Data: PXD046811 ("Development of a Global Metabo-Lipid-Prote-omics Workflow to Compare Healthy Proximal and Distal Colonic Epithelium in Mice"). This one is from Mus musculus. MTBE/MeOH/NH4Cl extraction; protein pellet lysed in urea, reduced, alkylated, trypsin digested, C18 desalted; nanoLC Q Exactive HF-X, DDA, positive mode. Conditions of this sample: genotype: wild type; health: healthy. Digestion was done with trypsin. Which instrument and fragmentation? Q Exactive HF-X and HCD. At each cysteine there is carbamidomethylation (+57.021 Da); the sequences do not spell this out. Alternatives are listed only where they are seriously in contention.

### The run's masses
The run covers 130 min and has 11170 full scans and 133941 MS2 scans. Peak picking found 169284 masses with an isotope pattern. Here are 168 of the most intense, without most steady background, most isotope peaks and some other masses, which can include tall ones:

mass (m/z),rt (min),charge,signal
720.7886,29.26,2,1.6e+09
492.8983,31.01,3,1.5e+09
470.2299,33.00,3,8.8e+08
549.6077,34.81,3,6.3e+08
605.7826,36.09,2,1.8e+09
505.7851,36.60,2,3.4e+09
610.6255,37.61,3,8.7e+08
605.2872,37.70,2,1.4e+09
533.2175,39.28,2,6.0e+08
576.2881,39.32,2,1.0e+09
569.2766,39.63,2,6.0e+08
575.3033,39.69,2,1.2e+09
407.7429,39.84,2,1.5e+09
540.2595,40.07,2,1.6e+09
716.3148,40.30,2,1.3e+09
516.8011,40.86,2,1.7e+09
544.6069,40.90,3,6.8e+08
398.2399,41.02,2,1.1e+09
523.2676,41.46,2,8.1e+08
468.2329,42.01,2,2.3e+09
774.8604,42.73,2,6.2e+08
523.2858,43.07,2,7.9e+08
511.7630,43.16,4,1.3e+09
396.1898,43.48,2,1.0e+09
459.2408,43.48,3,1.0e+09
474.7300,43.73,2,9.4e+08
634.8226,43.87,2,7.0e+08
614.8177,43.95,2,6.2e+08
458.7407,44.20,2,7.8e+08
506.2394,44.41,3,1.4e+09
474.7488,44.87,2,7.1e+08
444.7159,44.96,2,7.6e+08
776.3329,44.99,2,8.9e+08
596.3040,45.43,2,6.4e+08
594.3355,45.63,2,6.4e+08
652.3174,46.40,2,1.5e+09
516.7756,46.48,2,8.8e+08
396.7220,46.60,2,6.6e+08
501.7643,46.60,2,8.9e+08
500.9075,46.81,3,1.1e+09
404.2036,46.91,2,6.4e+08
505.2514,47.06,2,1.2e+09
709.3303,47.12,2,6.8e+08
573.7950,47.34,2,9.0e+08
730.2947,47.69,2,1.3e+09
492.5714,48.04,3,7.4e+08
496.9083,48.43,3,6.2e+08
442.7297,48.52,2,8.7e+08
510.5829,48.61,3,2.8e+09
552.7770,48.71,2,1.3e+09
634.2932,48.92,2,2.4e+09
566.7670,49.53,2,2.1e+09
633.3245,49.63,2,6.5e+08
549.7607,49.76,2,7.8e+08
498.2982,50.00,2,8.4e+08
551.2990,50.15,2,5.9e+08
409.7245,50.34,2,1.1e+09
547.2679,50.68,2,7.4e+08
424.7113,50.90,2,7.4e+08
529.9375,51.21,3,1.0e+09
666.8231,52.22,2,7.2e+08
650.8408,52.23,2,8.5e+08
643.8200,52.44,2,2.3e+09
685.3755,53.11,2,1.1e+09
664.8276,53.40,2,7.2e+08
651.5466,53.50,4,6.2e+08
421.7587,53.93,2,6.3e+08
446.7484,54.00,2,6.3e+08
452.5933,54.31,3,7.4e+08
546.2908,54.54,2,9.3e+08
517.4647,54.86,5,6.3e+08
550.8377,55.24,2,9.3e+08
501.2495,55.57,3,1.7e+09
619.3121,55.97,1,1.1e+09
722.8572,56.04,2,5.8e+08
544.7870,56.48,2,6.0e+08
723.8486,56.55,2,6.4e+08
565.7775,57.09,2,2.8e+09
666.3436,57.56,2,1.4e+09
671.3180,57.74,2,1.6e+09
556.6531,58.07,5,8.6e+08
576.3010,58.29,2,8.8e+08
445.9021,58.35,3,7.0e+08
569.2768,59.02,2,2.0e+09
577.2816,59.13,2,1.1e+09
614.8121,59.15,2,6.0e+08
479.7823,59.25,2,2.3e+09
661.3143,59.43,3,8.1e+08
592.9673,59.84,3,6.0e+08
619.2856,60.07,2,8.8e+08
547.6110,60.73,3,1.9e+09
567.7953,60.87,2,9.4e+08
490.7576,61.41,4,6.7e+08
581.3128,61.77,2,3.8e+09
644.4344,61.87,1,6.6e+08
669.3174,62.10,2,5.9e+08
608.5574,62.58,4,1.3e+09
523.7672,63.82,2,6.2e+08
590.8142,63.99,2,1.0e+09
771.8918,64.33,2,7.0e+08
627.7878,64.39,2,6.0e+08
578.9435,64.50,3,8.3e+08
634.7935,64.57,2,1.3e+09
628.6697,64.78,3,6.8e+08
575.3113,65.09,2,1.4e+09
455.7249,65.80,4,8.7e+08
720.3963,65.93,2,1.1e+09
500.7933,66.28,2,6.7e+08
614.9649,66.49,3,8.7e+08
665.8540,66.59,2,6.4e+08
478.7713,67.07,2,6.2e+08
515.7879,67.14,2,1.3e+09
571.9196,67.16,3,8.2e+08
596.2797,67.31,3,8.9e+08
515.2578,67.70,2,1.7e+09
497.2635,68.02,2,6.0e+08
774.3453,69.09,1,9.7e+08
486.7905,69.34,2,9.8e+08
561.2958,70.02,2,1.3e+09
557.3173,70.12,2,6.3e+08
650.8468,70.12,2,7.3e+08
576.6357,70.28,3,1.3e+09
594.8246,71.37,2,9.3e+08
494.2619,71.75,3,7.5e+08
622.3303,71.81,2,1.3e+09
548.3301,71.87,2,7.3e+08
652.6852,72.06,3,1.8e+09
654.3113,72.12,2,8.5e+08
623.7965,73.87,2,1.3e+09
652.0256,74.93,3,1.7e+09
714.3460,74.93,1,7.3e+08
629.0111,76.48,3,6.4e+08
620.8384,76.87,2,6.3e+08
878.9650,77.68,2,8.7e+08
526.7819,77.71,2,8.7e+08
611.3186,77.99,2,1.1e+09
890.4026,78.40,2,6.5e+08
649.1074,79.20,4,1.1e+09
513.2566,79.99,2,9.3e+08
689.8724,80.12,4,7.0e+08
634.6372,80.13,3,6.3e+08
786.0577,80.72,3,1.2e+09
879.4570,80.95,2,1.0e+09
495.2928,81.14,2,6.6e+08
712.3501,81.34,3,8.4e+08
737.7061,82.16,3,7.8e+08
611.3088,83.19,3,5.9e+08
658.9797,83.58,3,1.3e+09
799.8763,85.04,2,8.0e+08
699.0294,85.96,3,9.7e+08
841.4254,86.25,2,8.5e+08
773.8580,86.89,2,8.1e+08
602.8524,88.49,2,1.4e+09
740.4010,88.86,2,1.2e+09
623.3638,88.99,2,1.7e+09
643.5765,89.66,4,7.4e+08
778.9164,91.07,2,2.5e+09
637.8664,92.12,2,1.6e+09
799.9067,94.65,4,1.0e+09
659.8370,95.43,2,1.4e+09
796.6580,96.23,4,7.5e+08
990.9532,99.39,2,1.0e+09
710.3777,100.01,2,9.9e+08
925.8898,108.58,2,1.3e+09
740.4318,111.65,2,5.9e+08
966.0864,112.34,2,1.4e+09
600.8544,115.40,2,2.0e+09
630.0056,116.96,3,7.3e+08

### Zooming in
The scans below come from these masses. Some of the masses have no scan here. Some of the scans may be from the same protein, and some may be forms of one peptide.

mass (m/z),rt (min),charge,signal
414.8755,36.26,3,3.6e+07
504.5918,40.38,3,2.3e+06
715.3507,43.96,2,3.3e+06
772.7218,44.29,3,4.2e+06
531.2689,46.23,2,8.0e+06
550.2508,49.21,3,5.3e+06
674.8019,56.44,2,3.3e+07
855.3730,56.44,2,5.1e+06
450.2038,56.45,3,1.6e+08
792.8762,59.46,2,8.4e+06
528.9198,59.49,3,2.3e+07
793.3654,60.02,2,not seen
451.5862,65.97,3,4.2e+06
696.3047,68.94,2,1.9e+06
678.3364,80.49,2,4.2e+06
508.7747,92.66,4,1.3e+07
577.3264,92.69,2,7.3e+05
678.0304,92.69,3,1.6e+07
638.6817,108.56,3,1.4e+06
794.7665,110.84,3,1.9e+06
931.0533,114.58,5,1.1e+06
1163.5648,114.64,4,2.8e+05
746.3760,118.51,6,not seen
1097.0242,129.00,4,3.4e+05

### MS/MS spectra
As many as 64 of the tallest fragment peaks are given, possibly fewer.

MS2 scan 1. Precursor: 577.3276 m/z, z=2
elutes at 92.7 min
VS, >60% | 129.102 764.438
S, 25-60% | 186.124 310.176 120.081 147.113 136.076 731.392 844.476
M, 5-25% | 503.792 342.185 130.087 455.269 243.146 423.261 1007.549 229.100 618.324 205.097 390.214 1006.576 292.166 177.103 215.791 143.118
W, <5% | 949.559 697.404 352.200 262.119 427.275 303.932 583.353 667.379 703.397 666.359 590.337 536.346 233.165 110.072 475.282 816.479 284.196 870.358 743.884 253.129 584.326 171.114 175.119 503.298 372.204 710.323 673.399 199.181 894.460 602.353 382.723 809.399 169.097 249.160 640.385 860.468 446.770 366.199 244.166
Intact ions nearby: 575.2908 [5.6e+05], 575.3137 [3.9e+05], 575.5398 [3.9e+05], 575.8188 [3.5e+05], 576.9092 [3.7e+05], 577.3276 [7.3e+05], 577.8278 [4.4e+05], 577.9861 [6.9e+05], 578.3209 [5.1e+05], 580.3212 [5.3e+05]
Peak annotations:
120.081 F immonium
129.102 y1-18
130.087 y1-17
136.076 Y immonium
147.113 y1
177.103 a2
186.124 GK internal
205.097 b2
229.100 PM internal
243.146 GGK internal
262.119 b3
292.166 y2-18
310.176 y2
342.185 PMI internal
366.199 b7^2
372.204 b4-18
382.723 y6^2
390.214 b4
423.261 y3
446.770 y7^2
455.269 PMII internal
475.282 y8^2
503.792 y9^2
536.346 y4
667.379 y5
703.397 a7
731.392 b7
764.438 y6
816.479 a8
844.476 b8
949.559 y8
1006.576 y9
Candidate sequences:
- FGGKPMIIYK	secure
Source protein: Gelsolin (Gsn, P13020)

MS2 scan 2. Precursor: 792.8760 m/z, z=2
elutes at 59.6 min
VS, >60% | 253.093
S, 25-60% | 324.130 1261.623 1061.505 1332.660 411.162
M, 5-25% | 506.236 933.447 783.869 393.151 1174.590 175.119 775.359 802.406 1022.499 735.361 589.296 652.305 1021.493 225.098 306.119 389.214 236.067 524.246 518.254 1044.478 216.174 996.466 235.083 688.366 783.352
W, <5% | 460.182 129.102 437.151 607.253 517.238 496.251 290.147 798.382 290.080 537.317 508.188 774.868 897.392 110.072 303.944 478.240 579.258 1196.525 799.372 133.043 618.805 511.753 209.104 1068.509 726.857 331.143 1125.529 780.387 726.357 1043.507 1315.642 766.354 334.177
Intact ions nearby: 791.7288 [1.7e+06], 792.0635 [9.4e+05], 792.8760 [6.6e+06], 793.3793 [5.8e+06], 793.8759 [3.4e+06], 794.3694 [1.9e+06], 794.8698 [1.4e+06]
Peak annotations:
110.072 H immonium
175.119 y1
209.104 HA internal
225.098 a2
235.083 b2-18
253.093 b2
290.147 y2
306.119 b3-18
324.130 b3
389.214 y3
393.151 b4-18
411.162 b4
496.251 a5
506.236 b5-18
518.254 y4
524.246 b5
589.296 y5
652.305 b6
688.366 y6
726.357 y13-18^2
726.857 y13-18^2 isotope
735.361 y13^2
783.352 b7
783.869 prec-18^2
802.406 y7
897.392 b8
933.447 y8
996.466 b9
1044.478 y9-17
1061.505 y9
1174.590 y10
1261.623 y11
1315.642 y12-17
1332.660 y12
Candidate sequences:
- DHASIQMNVAEVDR	secure
Source protein: Small ribosomal subunit protein eS21 (Rps21, Q9CQR2)

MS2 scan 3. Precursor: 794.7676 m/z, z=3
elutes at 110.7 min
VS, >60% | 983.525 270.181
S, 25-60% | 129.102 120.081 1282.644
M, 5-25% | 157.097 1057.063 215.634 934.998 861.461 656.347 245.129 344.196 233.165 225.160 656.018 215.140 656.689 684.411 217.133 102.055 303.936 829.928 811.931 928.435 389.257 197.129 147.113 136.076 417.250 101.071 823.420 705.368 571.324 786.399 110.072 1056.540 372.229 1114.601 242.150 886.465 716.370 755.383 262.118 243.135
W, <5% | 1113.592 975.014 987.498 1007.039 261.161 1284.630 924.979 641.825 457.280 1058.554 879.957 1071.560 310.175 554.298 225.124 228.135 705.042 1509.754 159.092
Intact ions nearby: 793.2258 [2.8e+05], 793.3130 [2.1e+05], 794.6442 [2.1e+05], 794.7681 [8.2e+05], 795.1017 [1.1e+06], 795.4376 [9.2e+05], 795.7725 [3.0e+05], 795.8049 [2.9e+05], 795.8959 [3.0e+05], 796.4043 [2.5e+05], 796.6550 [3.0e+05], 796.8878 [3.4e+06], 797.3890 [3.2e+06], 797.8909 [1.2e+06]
Peak annotations:
101.071 Q immonium
102.055 E immonium
120.081 F immonium
129.102 a2
157.097 b2
217.133 FP-28 internal
228.135 y3-18
233.165 LF-28 internal
245.129 FP internal
261.161 LF internal
270.181 b3
344.196 PFV internal
389.257 a4
417.250 b4
457.280 VLFP internal
571.324 PFVLN internal
641.825 y12^2
684.411 PFVLNL internal
705.042 y19^3
716.370 y7
755.383 y14^2
811.931 y15^2
861.461 y16^2
928.435 y9
934.998 y17^2
975.014 y18-17^2
983.525 y18^2
1056.540 y10
1057.063 y19^2
1113.592 y20^2
1282.644 y12
1509.754 y14
Candidate sequences:
- GVLFPFVLNLPEKPDRGEQGAV	secure
Source protein: Kelch repeat and BTB domain-containing protein 11 (Kbtbd11, Q8BNW9)

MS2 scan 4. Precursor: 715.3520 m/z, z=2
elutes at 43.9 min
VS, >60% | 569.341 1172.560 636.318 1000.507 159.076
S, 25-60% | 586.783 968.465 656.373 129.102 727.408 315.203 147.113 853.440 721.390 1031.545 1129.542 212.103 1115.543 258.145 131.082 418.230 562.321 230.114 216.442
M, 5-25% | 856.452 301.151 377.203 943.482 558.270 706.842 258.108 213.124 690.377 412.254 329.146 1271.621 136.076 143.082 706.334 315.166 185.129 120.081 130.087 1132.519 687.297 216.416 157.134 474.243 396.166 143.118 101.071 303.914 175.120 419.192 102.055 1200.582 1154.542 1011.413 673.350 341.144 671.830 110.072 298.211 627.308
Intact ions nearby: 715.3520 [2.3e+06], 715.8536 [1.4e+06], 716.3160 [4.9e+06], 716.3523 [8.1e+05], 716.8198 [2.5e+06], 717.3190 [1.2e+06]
Peak annotations:
102.055 E immonium
131.082 a2
143.082 AA internal
159.076 b2
175.120 y1
212.103 b3-18
230.114 b3
258.108 AEG internal
301.151 b4
329.146 AAEG internal
569.341 y5
627.308 y13-18^2
636.318 y13^2
656.373 y6
706.842 prec-17^2
727.408 y7
856.452 y8
943.482 y9
1000.507 y10
1129.542 y11
1200.582 y12
1271.621 y13
Candidate sequences:
- ASAAEGSEASPPSLR	secure
Source protein: Kelch repeat and BTB domain-containing protein 11 (Kbtbd11, Q8BNW9)
Likely co-fragmented peptide: SAVGFDYQGKTEK/2 at m/z 715.35, with y1 147.113, b3 258.145, b4 315.166, y3 377.203, y5 562.321, y6 690.377, y7 853.440, y8 968.465, y9 1115.543, b11 1154.542, y10 1172.560

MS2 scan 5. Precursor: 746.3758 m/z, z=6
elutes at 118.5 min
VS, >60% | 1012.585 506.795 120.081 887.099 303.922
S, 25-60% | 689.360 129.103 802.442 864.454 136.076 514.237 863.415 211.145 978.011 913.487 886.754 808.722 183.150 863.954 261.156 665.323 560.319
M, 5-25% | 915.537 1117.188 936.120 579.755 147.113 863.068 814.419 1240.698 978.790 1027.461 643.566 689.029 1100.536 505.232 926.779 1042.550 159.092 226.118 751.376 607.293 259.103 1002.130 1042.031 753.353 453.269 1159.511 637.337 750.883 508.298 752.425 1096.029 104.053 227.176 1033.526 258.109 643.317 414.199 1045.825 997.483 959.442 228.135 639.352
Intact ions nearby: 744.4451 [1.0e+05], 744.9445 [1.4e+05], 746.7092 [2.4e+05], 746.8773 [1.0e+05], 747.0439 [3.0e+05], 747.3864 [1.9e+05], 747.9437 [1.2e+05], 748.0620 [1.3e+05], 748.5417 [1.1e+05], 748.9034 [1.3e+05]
Peak annotations:
104.053 M immonium
120.081 F immonium
129.103 y1-18
136.076 Y immonium
147.113 y1
159.092 W immonium
183.150 LP-28 internal
211.145 LP internal
226.118 PQ internal
227.176 LL internal
228.135 LN internal
259.103 GSN internal
261.156 y2
453.269 PLLE internal
505.232 b8-18^2
506.795 y8^2
514.237 b8^2
560.319 y4
579.755 b9^2
639.352 PLLEW internal
689.360 y5
802.442 y6
808.722 b21^3
863.068 b22^3
886.754 b23^3
915.537 y7
1012.585 y8
1027.461 b8
1240.698 y10
Candidate sequences:
- ELSHHEFFMPGLVDTHIHAPQYAFAGSNVDLPLLEWLNK	probable
Source protein: Guanine deaminase (Gda, Q9R111)

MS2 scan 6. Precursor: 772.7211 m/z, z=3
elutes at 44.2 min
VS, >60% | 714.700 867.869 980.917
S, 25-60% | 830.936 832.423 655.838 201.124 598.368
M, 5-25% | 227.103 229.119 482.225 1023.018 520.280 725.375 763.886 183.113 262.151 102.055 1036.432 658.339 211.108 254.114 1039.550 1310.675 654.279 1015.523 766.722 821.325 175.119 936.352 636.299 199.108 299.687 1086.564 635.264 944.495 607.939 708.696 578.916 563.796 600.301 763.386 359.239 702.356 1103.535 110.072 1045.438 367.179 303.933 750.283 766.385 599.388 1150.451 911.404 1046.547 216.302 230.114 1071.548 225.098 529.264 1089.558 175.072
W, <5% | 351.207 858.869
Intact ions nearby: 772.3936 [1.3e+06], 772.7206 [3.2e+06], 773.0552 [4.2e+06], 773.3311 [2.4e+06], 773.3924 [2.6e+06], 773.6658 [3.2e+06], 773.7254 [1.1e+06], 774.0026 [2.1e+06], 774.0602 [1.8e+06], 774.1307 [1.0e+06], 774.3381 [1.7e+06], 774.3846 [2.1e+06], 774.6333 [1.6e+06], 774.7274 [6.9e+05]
Peak annotations:
102.055 E immonium
175.072 b2
175.119 y1
254.114 b3-18
299.687 y5^2
482.225 PPATD internal
520.280 y9^2
563.796 y10^2
598.368 y5
636.299 PSQEPP internal
655.838 y12^2
714.700 y21^3
766.722 prec-18^3
830.936 y16^2
1023.018 y20^2
1039.550 y9
1071.548 y21^2
1103.535 b12
1310.675 y12
Candidate sequences:
- SSPPATDPGPVPSSPSQEPPTKR	probable
Source protein: UBX domain-containing protein 1 (Ubxn1, Q922Y1)
Likely co-fragmented peptide: EVEPEPTEEKDVDADEEDSR/3 at m/z 773.33, with b2 229.119, y2 262.151, y5 635.264, y7 821.325, b8 911.404, y8 936.352, y10 1150.451

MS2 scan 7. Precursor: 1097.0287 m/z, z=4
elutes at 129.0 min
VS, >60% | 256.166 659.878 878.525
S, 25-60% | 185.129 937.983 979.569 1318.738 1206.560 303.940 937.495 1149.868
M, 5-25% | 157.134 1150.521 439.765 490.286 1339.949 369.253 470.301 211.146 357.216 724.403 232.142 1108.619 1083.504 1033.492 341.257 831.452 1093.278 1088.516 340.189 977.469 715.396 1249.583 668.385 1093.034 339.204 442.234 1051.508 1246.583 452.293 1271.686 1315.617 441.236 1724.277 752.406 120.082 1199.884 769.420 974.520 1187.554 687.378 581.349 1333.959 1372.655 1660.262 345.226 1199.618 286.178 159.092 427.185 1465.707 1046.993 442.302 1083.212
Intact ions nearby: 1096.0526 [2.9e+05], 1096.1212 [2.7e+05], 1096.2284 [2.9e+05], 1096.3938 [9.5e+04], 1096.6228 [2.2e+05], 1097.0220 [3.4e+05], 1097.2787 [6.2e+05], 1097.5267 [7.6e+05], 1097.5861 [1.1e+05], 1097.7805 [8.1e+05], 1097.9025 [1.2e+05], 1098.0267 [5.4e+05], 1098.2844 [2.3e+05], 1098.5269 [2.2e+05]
Peak annotations:
157.134 a2
159.092 W immonium
185.129 b2
211.146 PL internal
232.142 y2
256.166 b3
286.178 ALT internal
340.189 EPL internal
341.257 a4
345.226 y3
369.253 b4
427.185 DPDV internal
439.765 y8^2
441.236 PLET internal
442.302 a5
452.293 b5-18
470.301 b5
490.286 y9^2
581.349 y5
659.878 y12^2
668.385 y6
715.396 y13-18^2
724.403 y13^2
752.406 b8-17
769.420 b8
831.452 y15^2
878.525 y8
937.495 y17^2
979.569 y9
1108.619 y10
1315.617 y23^2
1318.738 y12
Candidate sequences:
- ALALTGNQGIEAAMDWLMEHEDDPDVDEPLETPLSHVLGR	probable
Source protein: UBX domain-containing protein 1 (Ubxn1, Q922Y1)

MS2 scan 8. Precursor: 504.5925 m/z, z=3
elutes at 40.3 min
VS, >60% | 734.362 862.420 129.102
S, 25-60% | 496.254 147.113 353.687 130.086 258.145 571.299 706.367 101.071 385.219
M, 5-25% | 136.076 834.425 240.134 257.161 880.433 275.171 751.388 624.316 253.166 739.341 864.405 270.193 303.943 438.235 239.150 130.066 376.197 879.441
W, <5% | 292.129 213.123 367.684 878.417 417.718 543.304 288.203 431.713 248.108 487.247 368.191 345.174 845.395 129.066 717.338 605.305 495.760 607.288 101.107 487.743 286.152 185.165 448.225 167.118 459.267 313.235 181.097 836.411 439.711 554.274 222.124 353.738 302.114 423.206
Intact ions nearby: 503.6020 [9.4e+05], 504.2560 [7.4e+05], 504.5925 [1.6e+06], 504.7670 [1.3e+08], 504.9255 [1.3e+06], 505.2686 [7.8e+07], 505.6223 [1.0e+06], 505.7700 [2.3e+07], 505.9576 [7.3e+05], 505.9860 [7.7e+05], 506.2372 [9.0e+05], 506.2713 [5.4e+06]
Peak annotations: -
Candidate sequences: unassigned
Seems to contain ions of: IRDWYQK/2 at m/z 504.77, with y1 147.113, b2 270.193, y2 275.171, b3 385.219, y3 438.235, b4 571.299, y4 624.316, b5 734.362, y5 739.341, b6 862.420

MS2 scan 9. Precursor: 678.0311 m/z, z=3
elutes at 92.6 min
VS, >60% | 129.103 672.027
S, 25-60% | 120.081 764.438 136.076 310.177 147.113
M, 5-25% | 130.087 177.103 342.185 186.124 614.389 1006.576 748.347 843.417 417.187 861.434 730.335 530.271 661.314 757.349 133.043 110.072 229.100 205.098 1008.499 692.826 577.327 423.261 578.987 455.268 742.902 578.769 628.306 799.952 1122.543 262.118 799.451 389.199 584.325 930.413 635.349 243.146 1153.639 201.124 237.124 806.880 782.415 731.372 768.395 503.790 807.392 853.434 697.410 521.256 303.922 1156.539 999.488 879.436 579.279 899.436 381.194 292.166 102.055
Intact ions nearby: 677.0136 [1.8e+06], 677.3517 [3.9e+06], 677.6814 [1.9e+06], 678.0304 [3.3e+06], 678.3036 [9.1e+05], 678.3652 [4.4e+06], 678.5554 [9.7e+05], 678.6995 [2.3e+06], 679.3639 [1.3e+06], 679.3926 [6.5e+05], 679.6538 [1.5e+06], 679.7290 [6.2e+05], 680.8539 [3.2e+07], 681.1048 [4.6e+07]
Against scan 1, the neutral mass is about 878.43 Da heavier. The two peak together, so the shorter may have broken off the longer in the ion source. Shared peaks include scan 1's y1, y2, y3, y6, y9 and y9^2.
Peak annotations:
102.055 a1
110.072 H immonium
120.081 F immonium
129.103 y1-18
130.087 y1-17
136.076 Y immonium
147.113 y1
177.103 FG-28 internal
186.124 GK internal
201.124 SL internal
205.098 FG internal
229.100 PM internal
243.146 GGK internal
262.118 FGG internal
292.166 y2-18
310.177 y2
342.185 PMI internal
417.187 b4-18
423.261 y3
455.268 PMII internal
503.790 y9^2
530.271 b5-18
577.327 y10^2
578.987 y15^3
661.314 b6-18
672.027 prec-18^3
742.902 y13^2
748.347 b7-18
764.438 y6
799.451 y14^2
799.952 y14^2 isotope
853.434 b16-17^2
861.434 b8-18
879.436 b8
1006.576 y9
1008.499 b9-18
1122.543 b11-18
1153.639 y10
Candidate sequences:
- EPAHLMSLFGGKPMIIYK	probable
Source protein: Gelsolin (Gsn, P13020)

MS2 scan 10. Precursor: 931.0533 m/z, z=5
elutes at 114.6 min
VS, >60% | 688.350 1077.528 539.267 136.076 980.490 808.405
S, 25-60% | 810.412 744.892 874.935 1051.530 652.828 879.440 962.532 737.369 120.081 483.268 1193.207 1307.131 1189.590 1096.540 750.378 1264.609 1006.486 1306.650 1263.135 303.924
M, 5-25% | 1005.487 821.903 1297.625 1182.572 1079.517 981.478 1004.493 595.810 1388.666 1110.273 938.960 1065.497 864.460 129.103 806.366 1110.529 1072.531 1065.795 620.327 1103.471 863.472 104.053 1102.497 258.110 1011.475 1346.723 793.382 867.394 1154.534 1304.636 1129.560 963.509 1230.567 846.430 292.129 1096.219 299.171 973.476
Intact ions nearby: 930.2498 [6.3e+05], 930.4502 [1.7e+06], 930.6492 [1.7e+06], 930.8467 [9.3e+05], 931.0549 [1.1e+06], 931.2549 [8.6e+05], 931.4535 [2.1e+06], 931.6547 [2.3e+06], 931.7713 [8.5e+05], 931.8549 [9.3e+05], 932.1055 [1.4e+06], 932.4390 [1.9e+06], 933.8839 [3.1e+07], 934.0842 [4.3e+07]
Peak annotations:
104.053 M immonium
120.081 F immonium
136.076 Y immonium
258.110 QE internal
292.129 YQ internal
299.171 b3-18
483.268 y4
539.267 y9^2
595.810 y10^2
620.327 y5
652.828 y11^2
688.350 y12^2
744.892 y13^2
750.378 b7
793.382 b21^3
810.412 y14^2
846.430 b8-17
863.472 b8
867.394 y7
874.935 y15^2
938.960 y16^2
962.532 b9
980.490 y8
1011.475 b26^3
1077.528 y9
1102.497 y27^3
1154.534 b30^3
1189.590 b21^2
1230.567 y31^3
1263.135 b22^2
1297.625 b23-18^2
1304.636 y11
1306.650 b23^2
1346.723 b13
Candidate sequences:
- SKTYGNVLVLDGVIQCTERDEFSYQEMIANLPLCSHPNPR	probable
Source protein: Spermidine synthase (Srm, Q64674)
Likely co-fragmented peptide: EKLCYVALDFENEMATAASSSSLEK/3 at m/z 931.77, with y7 737.369, y8 808.405, y9 879.440, y11 1051.530, y12 1182.572

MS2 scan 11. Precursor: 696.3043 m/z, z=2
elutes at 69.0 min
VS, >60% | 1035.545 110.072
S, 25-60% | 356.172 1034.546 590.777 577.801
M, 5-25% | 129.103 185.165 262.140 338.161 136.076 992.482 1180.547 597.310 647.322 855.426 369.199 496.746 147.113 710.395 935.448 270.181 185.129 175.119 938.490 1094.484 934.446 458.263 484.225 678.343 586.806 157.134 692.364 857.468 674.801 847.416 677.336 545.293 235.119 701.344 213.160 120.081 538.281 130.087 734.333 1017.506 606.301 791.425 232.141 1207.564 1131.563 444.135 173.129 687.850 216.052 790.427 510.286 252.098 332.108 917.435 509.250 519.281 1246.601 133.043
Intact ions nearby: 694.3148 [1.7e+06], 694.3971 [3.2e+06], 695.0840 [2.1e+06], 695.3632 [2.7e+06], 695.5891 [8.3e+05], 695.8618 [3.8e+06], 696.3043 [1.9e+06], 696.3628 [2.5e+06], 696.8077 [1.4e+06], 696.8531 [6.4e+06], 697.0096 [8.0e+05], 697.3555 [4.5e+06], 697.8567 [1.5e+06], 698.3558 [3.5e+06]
Peak annotations:
110.072 H immonium
120.081 F immonium
133.043 C(cam) immonium
175.119 y1
232.141 y2
369.199 y3
484.225 y4
509.250 y8^2
597.310 y5
710.395 y6
857.468 y7
Candidate sequences:
- (+43.01)-SEDCFILDHGR	favoured
Source protein: Gelsolin (Gsn, P13020), if the peptide is right

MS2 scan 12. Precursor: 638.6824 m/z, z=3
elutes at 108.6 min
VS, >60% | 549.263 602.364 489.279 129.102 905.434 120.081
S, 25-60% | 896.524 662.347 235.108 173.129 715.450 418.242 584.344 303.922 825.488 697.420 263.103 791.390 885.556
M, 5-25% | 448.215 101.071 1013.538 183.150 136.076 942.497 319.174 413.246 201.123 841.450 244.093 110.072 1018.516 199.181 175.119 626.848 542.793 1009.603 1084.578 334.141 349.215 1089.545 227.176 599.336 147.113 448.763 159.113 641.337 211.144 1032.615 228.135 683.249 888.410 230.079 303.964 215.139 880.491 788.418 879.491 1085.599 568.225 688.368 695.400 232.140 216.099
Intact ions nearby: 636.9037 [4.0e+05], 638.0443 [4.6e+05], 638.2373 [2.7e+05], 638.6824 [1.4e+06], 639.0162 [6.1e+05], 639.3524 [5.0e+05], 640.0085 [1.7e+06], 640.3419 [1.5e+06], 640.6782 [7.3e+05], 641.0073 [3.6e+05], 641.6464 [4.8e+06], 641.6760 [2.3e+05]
Peak annotations:
101.071 Q immonium
175.119 y1
216.099 y4-17^2
228.135 LGG internal
230.079 GGD internal
232.140 y2
319.174 y3
349.215 b7^2
413.246 b8^2
448.215 y4
448.763 b9^2
549.263 y5
584.344 b6
626.848 b12^2
662.347 y6
697.420 b7
791.390 y7
825.488 b8
879.491 b9-17
880.491 b9-17 isotope
888.410 y8-17
896.524 b9
905.434 y8
1009.603 b10
1018.516 y9
1089.545 y10
Candidate sequences:
- KLGGDLLQALNEITESGR	secure
Source protein: Integrin beta-2 (Itgb2, P11835)

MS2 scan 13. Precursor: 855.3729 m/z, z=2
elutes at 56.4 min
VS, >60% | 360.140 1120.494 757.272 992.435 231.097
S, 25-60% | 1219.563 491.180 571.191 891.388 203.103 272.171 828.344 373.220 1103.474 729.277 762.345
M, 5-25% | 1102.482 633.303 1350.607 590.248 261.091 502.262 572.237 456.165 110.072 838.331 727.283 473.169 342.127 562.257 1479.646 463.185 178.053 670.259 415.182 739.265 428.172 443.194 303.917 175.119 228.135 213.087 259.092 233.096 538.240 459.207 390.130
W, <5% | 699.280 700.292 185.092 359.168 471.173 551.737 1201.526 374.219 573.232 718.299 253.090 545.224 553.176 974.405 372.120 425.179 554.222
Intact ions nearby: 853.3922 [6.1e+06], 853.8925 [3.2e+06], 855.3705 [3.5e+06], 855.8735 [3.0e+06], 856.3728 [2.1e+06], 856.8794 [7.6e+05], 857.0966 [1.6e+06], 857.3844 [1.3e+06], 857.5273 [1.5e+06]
Peak annotations:
175.119 y1
203.103 a2
213.087 b2-18
228.135 VQ internal
231.097 b2
233.096 EM-28 internal
259.092 EE internal
261.091 EM internal
272.171 y2
342.127 b3-18
360.140 b3
372.120 EEM-18 internal
373.220 y3
390.130 EEM internal
463.185 a4
473.169 b4-18
491.180 b4
502.262 y4
562.257 a5
572.237 b5-18
590.248 b5
633.303 y5
700.292 b6-18
762.345 y6
891.388 y7
992.435 y8
1102.482 y9-18
1103.474 y9-17
1120.494 y9
1219.563 y10
1350.607 y11
1479.646 y12
Candidate sequences:
- TEEMVQTEEMETPR	secure
Source protein: BAG family molecular chaperone regulator 1 (Bag1, Q60739)

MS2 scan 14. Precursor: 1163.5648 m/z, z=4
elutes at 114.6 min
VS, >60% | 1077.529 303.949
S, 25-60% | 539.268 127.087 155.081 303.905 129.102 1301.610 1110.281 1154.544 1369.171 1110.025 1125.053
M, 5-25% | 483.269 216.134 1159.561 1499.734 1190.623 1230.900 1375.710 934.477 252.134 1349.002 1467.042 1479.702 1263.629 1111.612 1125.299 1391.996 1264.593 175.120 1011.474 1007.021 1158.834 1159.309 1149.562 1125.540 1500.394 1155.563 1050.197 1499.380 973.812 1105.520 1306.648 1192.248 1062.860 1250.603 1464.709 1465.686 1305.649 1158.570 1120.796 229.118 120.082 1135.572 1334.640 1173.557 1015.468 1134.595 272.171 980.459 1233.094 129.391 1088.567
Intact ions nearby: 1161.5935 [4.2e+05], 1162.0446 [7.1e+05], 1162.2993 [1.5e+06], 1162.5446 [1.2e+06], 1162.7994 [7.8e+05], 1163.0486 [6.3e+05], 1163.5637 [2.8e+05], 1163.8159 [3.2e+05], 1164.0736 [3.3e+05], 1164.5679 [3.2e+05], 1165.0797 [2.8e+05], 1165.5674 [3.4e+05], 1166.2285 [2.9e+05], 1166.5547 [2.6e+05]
Same neutral mass as scan 10, in a different charge state and at about the same time. The peaks in common include that scan's b23^2, b26^3, b30^3, y4, y9 and y9^2.
Peak annotations:
120.082 F immonium
175.120 y1
216.134 b2
272.171 y2
483.269 y4
539.268 y9^2
980.459 y8
1011.474 b26^3
1077.529 y9
1125.053 b20^2
1154.544 b30^3
1159.309 prec-17^4
1159.561 prec-17^4 isotope
1190.623 b11
1192.248 b31^3
1306.648 b23^2
1375.710 y12
Candidate sequences:
- SKTYGNVLVLDGVIQCTERDEFSYQEMIANLPLCSHPNPR	probable
Source protein: Spermidine synthase (Srm, Q64674)

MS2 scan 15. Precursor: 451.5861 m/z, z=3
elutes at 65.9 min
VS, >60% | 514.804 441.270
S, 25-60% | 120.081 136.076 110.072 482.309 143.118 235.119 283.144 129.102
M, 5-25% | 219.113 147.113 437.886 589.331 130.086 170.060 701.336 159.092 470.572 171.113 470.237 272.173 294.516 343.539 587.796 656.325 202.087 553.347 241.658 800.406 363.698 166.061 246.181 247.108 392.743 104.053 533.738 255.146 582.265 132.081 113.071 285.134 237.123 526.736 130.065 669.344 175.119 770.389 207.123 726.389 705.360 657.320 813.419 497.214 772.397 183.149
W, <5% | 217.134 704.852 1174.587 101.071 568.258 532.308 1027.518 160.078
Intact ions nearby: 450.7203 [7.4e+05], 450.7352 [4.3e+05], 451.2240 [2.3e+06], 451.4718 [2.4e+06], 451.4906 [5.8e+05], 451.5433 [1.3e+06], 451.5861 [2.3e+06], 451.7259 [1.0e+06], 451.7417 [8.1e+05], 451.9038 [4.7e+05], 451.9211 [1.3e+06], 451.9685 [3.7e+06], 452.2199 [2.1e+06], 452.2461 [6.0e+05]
Peak annotations:
159.092 W immonium
175.119 y1
241.658 y4^2
255.146 y2-17
272.173 y2
482.309 y4
553.347 y5
701.336 b6
800.406 b7
Candidate sequences:
- ADRWTAVAPLPR	probable
Source protein: Kelch repeat and BTB domain-containing protein 11 (Kbtbd11, Q8BNW9)

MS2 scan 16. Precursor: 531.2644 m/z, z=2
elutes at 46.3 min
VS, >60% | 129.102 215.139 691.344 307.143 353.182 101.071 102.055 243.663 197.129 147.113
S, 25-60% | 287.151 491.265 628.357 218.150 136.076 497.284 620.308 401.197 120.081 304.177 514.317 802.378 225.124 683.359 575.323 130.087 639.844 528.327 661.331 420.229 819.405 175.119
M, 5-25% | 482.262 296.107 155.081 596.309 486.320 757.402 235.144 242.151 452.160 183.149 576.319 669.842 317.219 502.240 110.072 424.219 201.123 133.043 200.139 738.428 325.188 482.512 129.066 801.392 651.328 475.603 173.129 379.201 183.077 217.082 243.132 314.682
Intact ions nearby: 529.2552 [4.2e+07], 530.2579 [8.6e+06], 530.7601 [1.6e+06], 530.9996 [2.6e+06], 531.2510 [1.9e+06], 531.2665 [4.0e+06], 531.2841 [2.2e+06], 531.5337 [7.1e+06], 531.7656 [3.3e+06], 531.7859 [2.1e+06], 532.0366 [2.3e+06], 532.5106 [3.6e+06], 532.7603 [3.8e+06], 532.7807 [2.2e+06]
Peak annotations:
101.071 Q immonium
102.055 a1
129.102 y1-18
130.087 y1-17
133.043 C(cam) immonium
147.113 y1
215.139 a2
225.124 b2-18
243.132 b2
307.143 y2
353.182 b3-18
401.197 y7-18^2
420.229 y3
424.219 b4-18
491.265 y4
620.308 y5
691.344 y6
801.392 y7-18
802.378 y7-17
819.405 y7
Candidate sequences:
- ELQAEALCK	probable
Source protein: BAG family molecular chaperone regulator 1 (Bag1, Q60739)
Likely co-fragmented peptide: FRPLNESEVNRGDKYVAK/4 at m/z 531.28, with y2 218.150, b2 304.177, y3 317.219, b4 514.317, b5 628.357, b6 757.402

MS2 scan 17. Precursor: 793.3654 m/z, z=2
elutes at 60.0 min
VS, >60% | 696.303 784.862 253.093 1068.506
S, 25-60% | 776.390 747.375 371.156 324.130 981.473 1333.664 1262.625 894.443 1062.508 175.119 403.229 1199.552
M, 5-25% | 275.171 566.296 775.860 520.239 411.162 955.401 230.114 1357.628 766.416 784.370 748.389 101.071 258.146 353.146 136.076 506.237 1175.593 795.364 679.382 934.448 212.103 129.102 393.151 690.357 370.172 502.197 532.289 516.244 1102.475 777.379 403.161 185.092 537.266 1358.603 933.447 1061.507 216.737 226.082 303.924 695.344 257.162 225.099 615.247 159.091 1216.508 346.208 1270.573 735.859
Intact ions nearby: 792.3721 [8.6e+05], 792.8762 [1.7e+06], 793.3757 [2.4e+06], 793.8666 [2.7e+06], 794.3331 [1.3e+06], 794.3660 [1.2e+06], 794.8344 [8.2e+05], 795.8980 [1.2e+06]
Relative to scan 2, the neutral mass is about 0.98 Da heavier. The peaks in common include scan 2's b2, b3, b4 and y1. Moved by the same mass, divided by the ion's charge: scan 2's y9 to 1062.508, y10 to 1175.593, y11 to 1262.625, y12 to 1333.664, y13^2 to 735.859.
Peak annotations:
101.071 Q immonium
175.119 y1
225.099 a2
253.093 b2
324.130 b3
393.151 b4-18
411.162 b4
506.237 b5-18
735.859 y13^2
784.370 prec-18^2
784.862 prec-17^2
934.448 y8
1062.508 y9
1068.506 b10
1175.593 y10
1262.625 y11
1333.664 y12
Candidate sequences:
- DHASIQMN(+0.98)VAEVDR	favoured
- DHASIQ(+0.98)MNVAEVDR	outside chance
Source protein: Small ribosomal subunit protein eS21 (Rps21, Q9CQR2), if the peptide is right

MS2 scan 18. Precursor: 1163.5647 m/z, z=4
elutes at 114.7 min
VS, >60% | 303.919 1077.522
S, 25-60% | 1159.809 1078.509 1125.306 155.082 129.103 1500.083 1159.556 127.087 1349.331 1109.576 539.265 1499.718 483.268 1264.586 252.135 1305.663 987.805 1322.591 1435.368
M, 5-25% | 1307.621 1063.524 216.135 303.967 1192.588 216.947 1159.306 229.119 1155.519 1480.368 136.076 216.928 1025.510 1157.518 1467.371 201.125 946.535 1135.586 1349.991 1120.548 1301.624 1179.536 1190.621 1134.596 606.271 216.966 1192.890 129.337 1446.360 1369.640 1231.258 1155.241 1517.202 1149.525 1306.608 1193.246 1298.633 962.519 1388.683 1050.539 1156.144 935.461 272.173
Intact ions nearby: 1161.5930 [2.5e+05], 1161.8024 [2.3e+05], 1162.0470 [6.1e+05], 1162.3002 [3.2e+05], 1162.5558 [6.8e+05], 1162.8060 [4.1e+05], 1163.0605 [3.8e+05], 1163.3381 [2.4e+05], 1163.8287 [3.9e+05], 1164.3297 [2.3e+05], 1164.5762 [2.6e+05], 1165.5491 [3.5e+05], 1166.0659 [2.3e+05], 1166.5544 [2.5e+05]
The same precursor as scan 14 and at about the same time. The peaks in common include that scan's b2, b11, y2, y4, y9 and y9^2.
Peak annotations:
136.076 Y immonium
216.135 b2
272.173 y2
483.268 y4
539.265 y9^2
962.519 b9
1077.522 y9
1159.306 prec-17^4
1159.556 prec-17^4 isotope
1159.809 prec-17^4 2nd isotope
1190.621 b11
1192.890 y30^3
Candidate sequences:
- SKTYGNVLVLDGVIQCTERDEFSYQEMIANLPLCSHPNPR	uncertain
Source protein: Spermidine synthase (Srm, Q64674), if the peptide is right

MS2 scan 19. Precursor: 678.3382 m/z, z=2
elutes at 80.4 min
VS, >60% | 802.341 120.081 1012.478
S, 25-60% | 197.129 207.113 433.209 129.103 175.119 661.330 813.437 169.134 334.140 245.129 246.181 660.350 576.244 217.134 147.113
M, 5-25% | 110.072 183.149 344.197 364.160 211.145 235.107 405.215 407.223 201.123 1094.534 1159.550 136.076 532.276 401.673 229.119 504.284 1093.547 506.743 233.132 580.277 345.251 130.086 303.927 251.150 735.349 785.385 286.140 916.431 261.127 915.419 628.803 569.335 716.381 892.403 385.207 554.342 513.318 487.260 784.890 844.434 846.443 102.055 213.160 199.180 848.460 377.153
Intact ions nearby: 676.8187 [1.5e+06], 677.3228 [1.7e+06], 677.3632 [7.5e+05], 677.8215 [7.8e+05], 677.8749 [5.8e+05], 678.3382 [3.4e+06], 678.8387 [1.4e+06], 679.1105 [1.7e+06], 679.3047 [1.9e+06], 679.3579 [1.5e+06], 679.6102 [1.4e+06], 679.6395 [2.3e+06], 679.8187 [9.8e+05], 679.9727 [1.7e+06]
Peak annotations:
102.055 E immonium
120.081 F immonium
129.103 y1-18
130.086 y1-17
147.113 y1
169.134 a2
197.129 b2
344.197 b3
401.673 y7^2
506.743 y9^2
576.244 y5
580.277 y10^2
628.803 y11^2
802.341 y7
915.419 y8
1012.478 y9
1159.550 y10
Candidate sequences:
- VPFPIPEPDGCK	secure
Source protein: NPC intracellular cholesterol transporter 2 (Npc2, Q9Z0J0)

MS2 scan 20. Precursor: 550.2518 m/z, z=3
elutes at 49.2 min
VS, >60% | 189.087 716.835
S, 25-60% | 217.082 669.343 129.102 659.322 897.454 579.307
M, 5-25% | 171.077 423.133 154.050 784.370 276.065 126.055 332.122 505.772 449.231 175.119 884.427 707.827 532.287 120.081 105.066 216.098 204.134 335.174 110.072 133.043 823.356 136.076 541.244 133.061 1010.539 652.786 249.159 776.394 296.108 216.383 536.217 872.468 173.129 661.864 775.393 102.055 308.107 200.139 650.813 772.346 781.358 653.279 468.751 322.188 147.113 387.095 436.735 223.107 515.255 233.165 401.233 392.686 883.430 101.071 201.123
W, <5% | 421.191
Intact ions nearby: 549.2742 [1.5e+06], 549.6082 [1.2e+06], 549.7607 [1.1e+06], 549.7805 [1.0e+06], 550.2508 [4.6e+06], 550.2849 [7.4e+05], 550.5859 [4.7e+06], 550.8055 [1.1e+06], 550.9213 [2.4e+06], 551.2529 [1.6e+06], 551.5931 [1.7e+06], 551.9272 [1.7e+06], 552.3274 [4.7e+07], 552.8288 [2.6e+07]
Peak annotations:
102.055 E immonium
110.072 H immonium
120.081 F immonium
129.102 y1-18
133.043 C(cam) immonium
147.113 y1
189.087 a2
204.134 y2
217.082 b2
276.065 DC internal
308.107 CF internal
335.174 y6^2
392.686 y7^2
421.191 CFI internal
423.133 DCF internal
449.231 y8^2
505.772 y9^2
515.255 y5-17
532.287 y5
536.217 DCFI internal
579.307 y10^2
650.813 y11-17^2
659.322 y11^2
669.343 y6
707.827 y12-18^2
716.835 y12^2
772.346 y13-18^2
781.358 y13^2
784.370 y7
897.454 y8
1010.539 y9
Candidate sequences:
- SEDCFILDHGRDGK	secure
Source protein: Gelsolin (Gsn, P13020)

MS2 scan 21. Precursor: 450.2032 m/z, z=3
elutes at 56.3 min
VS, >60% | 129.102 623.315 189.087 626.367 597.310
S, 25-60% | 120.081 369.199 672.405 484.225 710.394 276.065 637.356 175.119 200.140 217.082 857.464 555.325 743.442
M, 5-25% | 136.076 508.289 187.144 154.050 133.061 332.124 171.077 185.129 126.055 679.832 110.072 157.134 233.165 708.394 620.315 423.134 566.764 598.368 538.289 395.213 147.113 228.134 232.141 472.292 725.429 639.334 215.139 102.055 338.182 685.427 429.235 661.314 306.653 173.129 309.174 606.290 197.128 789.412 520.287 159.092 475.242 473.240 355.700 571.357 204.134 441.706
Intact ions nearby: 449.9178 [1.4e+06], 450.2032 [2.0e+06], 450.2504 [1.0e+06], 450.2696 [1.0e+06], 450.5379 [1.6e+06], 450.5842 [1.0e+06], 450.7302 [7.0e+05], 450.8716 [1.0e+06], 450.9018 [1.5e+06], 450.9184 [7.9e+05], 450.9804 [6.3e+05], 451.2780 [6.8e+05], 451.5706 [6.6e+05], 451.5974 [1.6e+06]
Against scan 20, this peptide measures about 300.15 Da lighter. The peaks in common include scan 20's b2. Moved by the same mass: scan 20's y5 to 232.141 (y2 here), y6 to 369.199 (y3 here), y7 to 484.225 (y4 here), y8 to 597.310 (y5 here), y9 to 710.394 (y6 here).
Peak annotations:
102.055 E immonium
110.072 H immonium
120.081 F immonium
175.119 y1
189.087 a2
217.082 b2
232.141 y2
355.700 y6^2
369.199 y3
423.134 DCF internal
429.235 y7^2
484.225 y4
566.764 y9^2
597.310 y5
710.394 y6
857.464 y7
Candidate sequences:
- SEDCFILDHGR	secure
Source protein: Gelsolin (Gsn, P13020)

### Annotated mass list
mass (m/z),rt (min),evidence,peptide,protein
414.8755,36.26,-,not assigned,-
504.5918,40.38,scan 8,not assigned,-
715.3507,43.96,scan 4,ASAAEGSEASPPSLR,Kbtbd11
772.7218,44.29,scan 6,SSPPATDPGPVPSSPSQEPPTKR,Ubxn1
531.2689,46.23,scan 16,ELQAEALCK,Bag1
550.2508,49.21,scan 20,SEDCFILDHGRDGK,Gsn
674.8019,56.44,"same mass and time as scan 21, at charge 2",SEDCFILDHGR,Gsn
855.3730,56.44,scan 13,TEEMVQTEEMETPR,Bag1
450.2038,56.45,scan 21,SEDCFILDHGR,Gsn
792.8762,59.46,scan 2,DHASIQMNVAEVDR,Rps21
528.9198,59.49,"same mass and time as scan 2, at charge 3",DHASIQMNVAEVDR,Rps21
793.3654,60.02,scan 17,DHASIQMN(+0.98)VAEVDR (uncertain),"Rps21, if the peptide is right"
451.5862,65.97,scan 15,ADRWTAVAPLPR,Kbtbd11
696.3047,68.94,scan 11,(+43.01)-SEDCFILDHGR (uncertain),"Gsn, if the peptide is right"
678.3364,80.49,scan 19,VPFPIPEPDGCK,Npc2
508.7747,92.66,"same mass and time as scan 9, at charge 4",EPAHLMSLFGGKPMIIYK,Gsn
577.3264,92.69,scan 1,FGGKPMIIYK,Gsn
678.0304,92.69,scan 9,EPAHLMSLFGGKPMIIYK,Gsn
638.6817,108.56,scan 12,KLGGDLLQALNEITESGR,Itgb2
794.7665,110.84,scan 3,GVLFPFVLNLPEKPDRGEQGAV,Kbtbd11
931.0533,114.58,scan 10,SKTYGNVLVLDGVIQCTERDEFSYQEMIANLPLCSHPNPR,Srm
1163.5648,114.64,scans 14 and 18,SKTYGNVLVLDGVIQCTERDEFSYQEMIANLPLCSHPNPR,Srm
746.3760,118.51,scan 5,ELSHHEFFMPGLVDTHIHAPQYAFAGSNVDLPLLEWLNK,Gda
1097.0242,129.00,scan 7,ALALTGNQGIEAAMDWLMEHEDDPDVDEPLETPLSHVLGR,Ubxn1

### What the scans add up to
- Scans 1, 9, 20 and 21: 4 peptides of Gelsolin (Gsn, P13020). These scans cover residues 326-339 and 529-546 of its 780 residues. Scan 11 may belong here too.
- Scans 3, 4 and 15: 3 peptides of Kelch repeat and BTB domain-containing protein 11 (Kbtbd11, Q8BNW9). These scans cover residues 61-75, 438-449 and 612-633 of its 633 residues.
- Scans 6 and 7: 2 peptides of UBX domain-containing protein 1 (Ubxn1, Q922Y1). These scans cover residues 23-62 and 187-209 of its 297 residues.
- Scans 13 and 16: 2 peptides of BAG family molecular chaperone regulator 1 (Bag1, Q60739). These scans cover residues 140-153 and 275-283 of its 355 residues.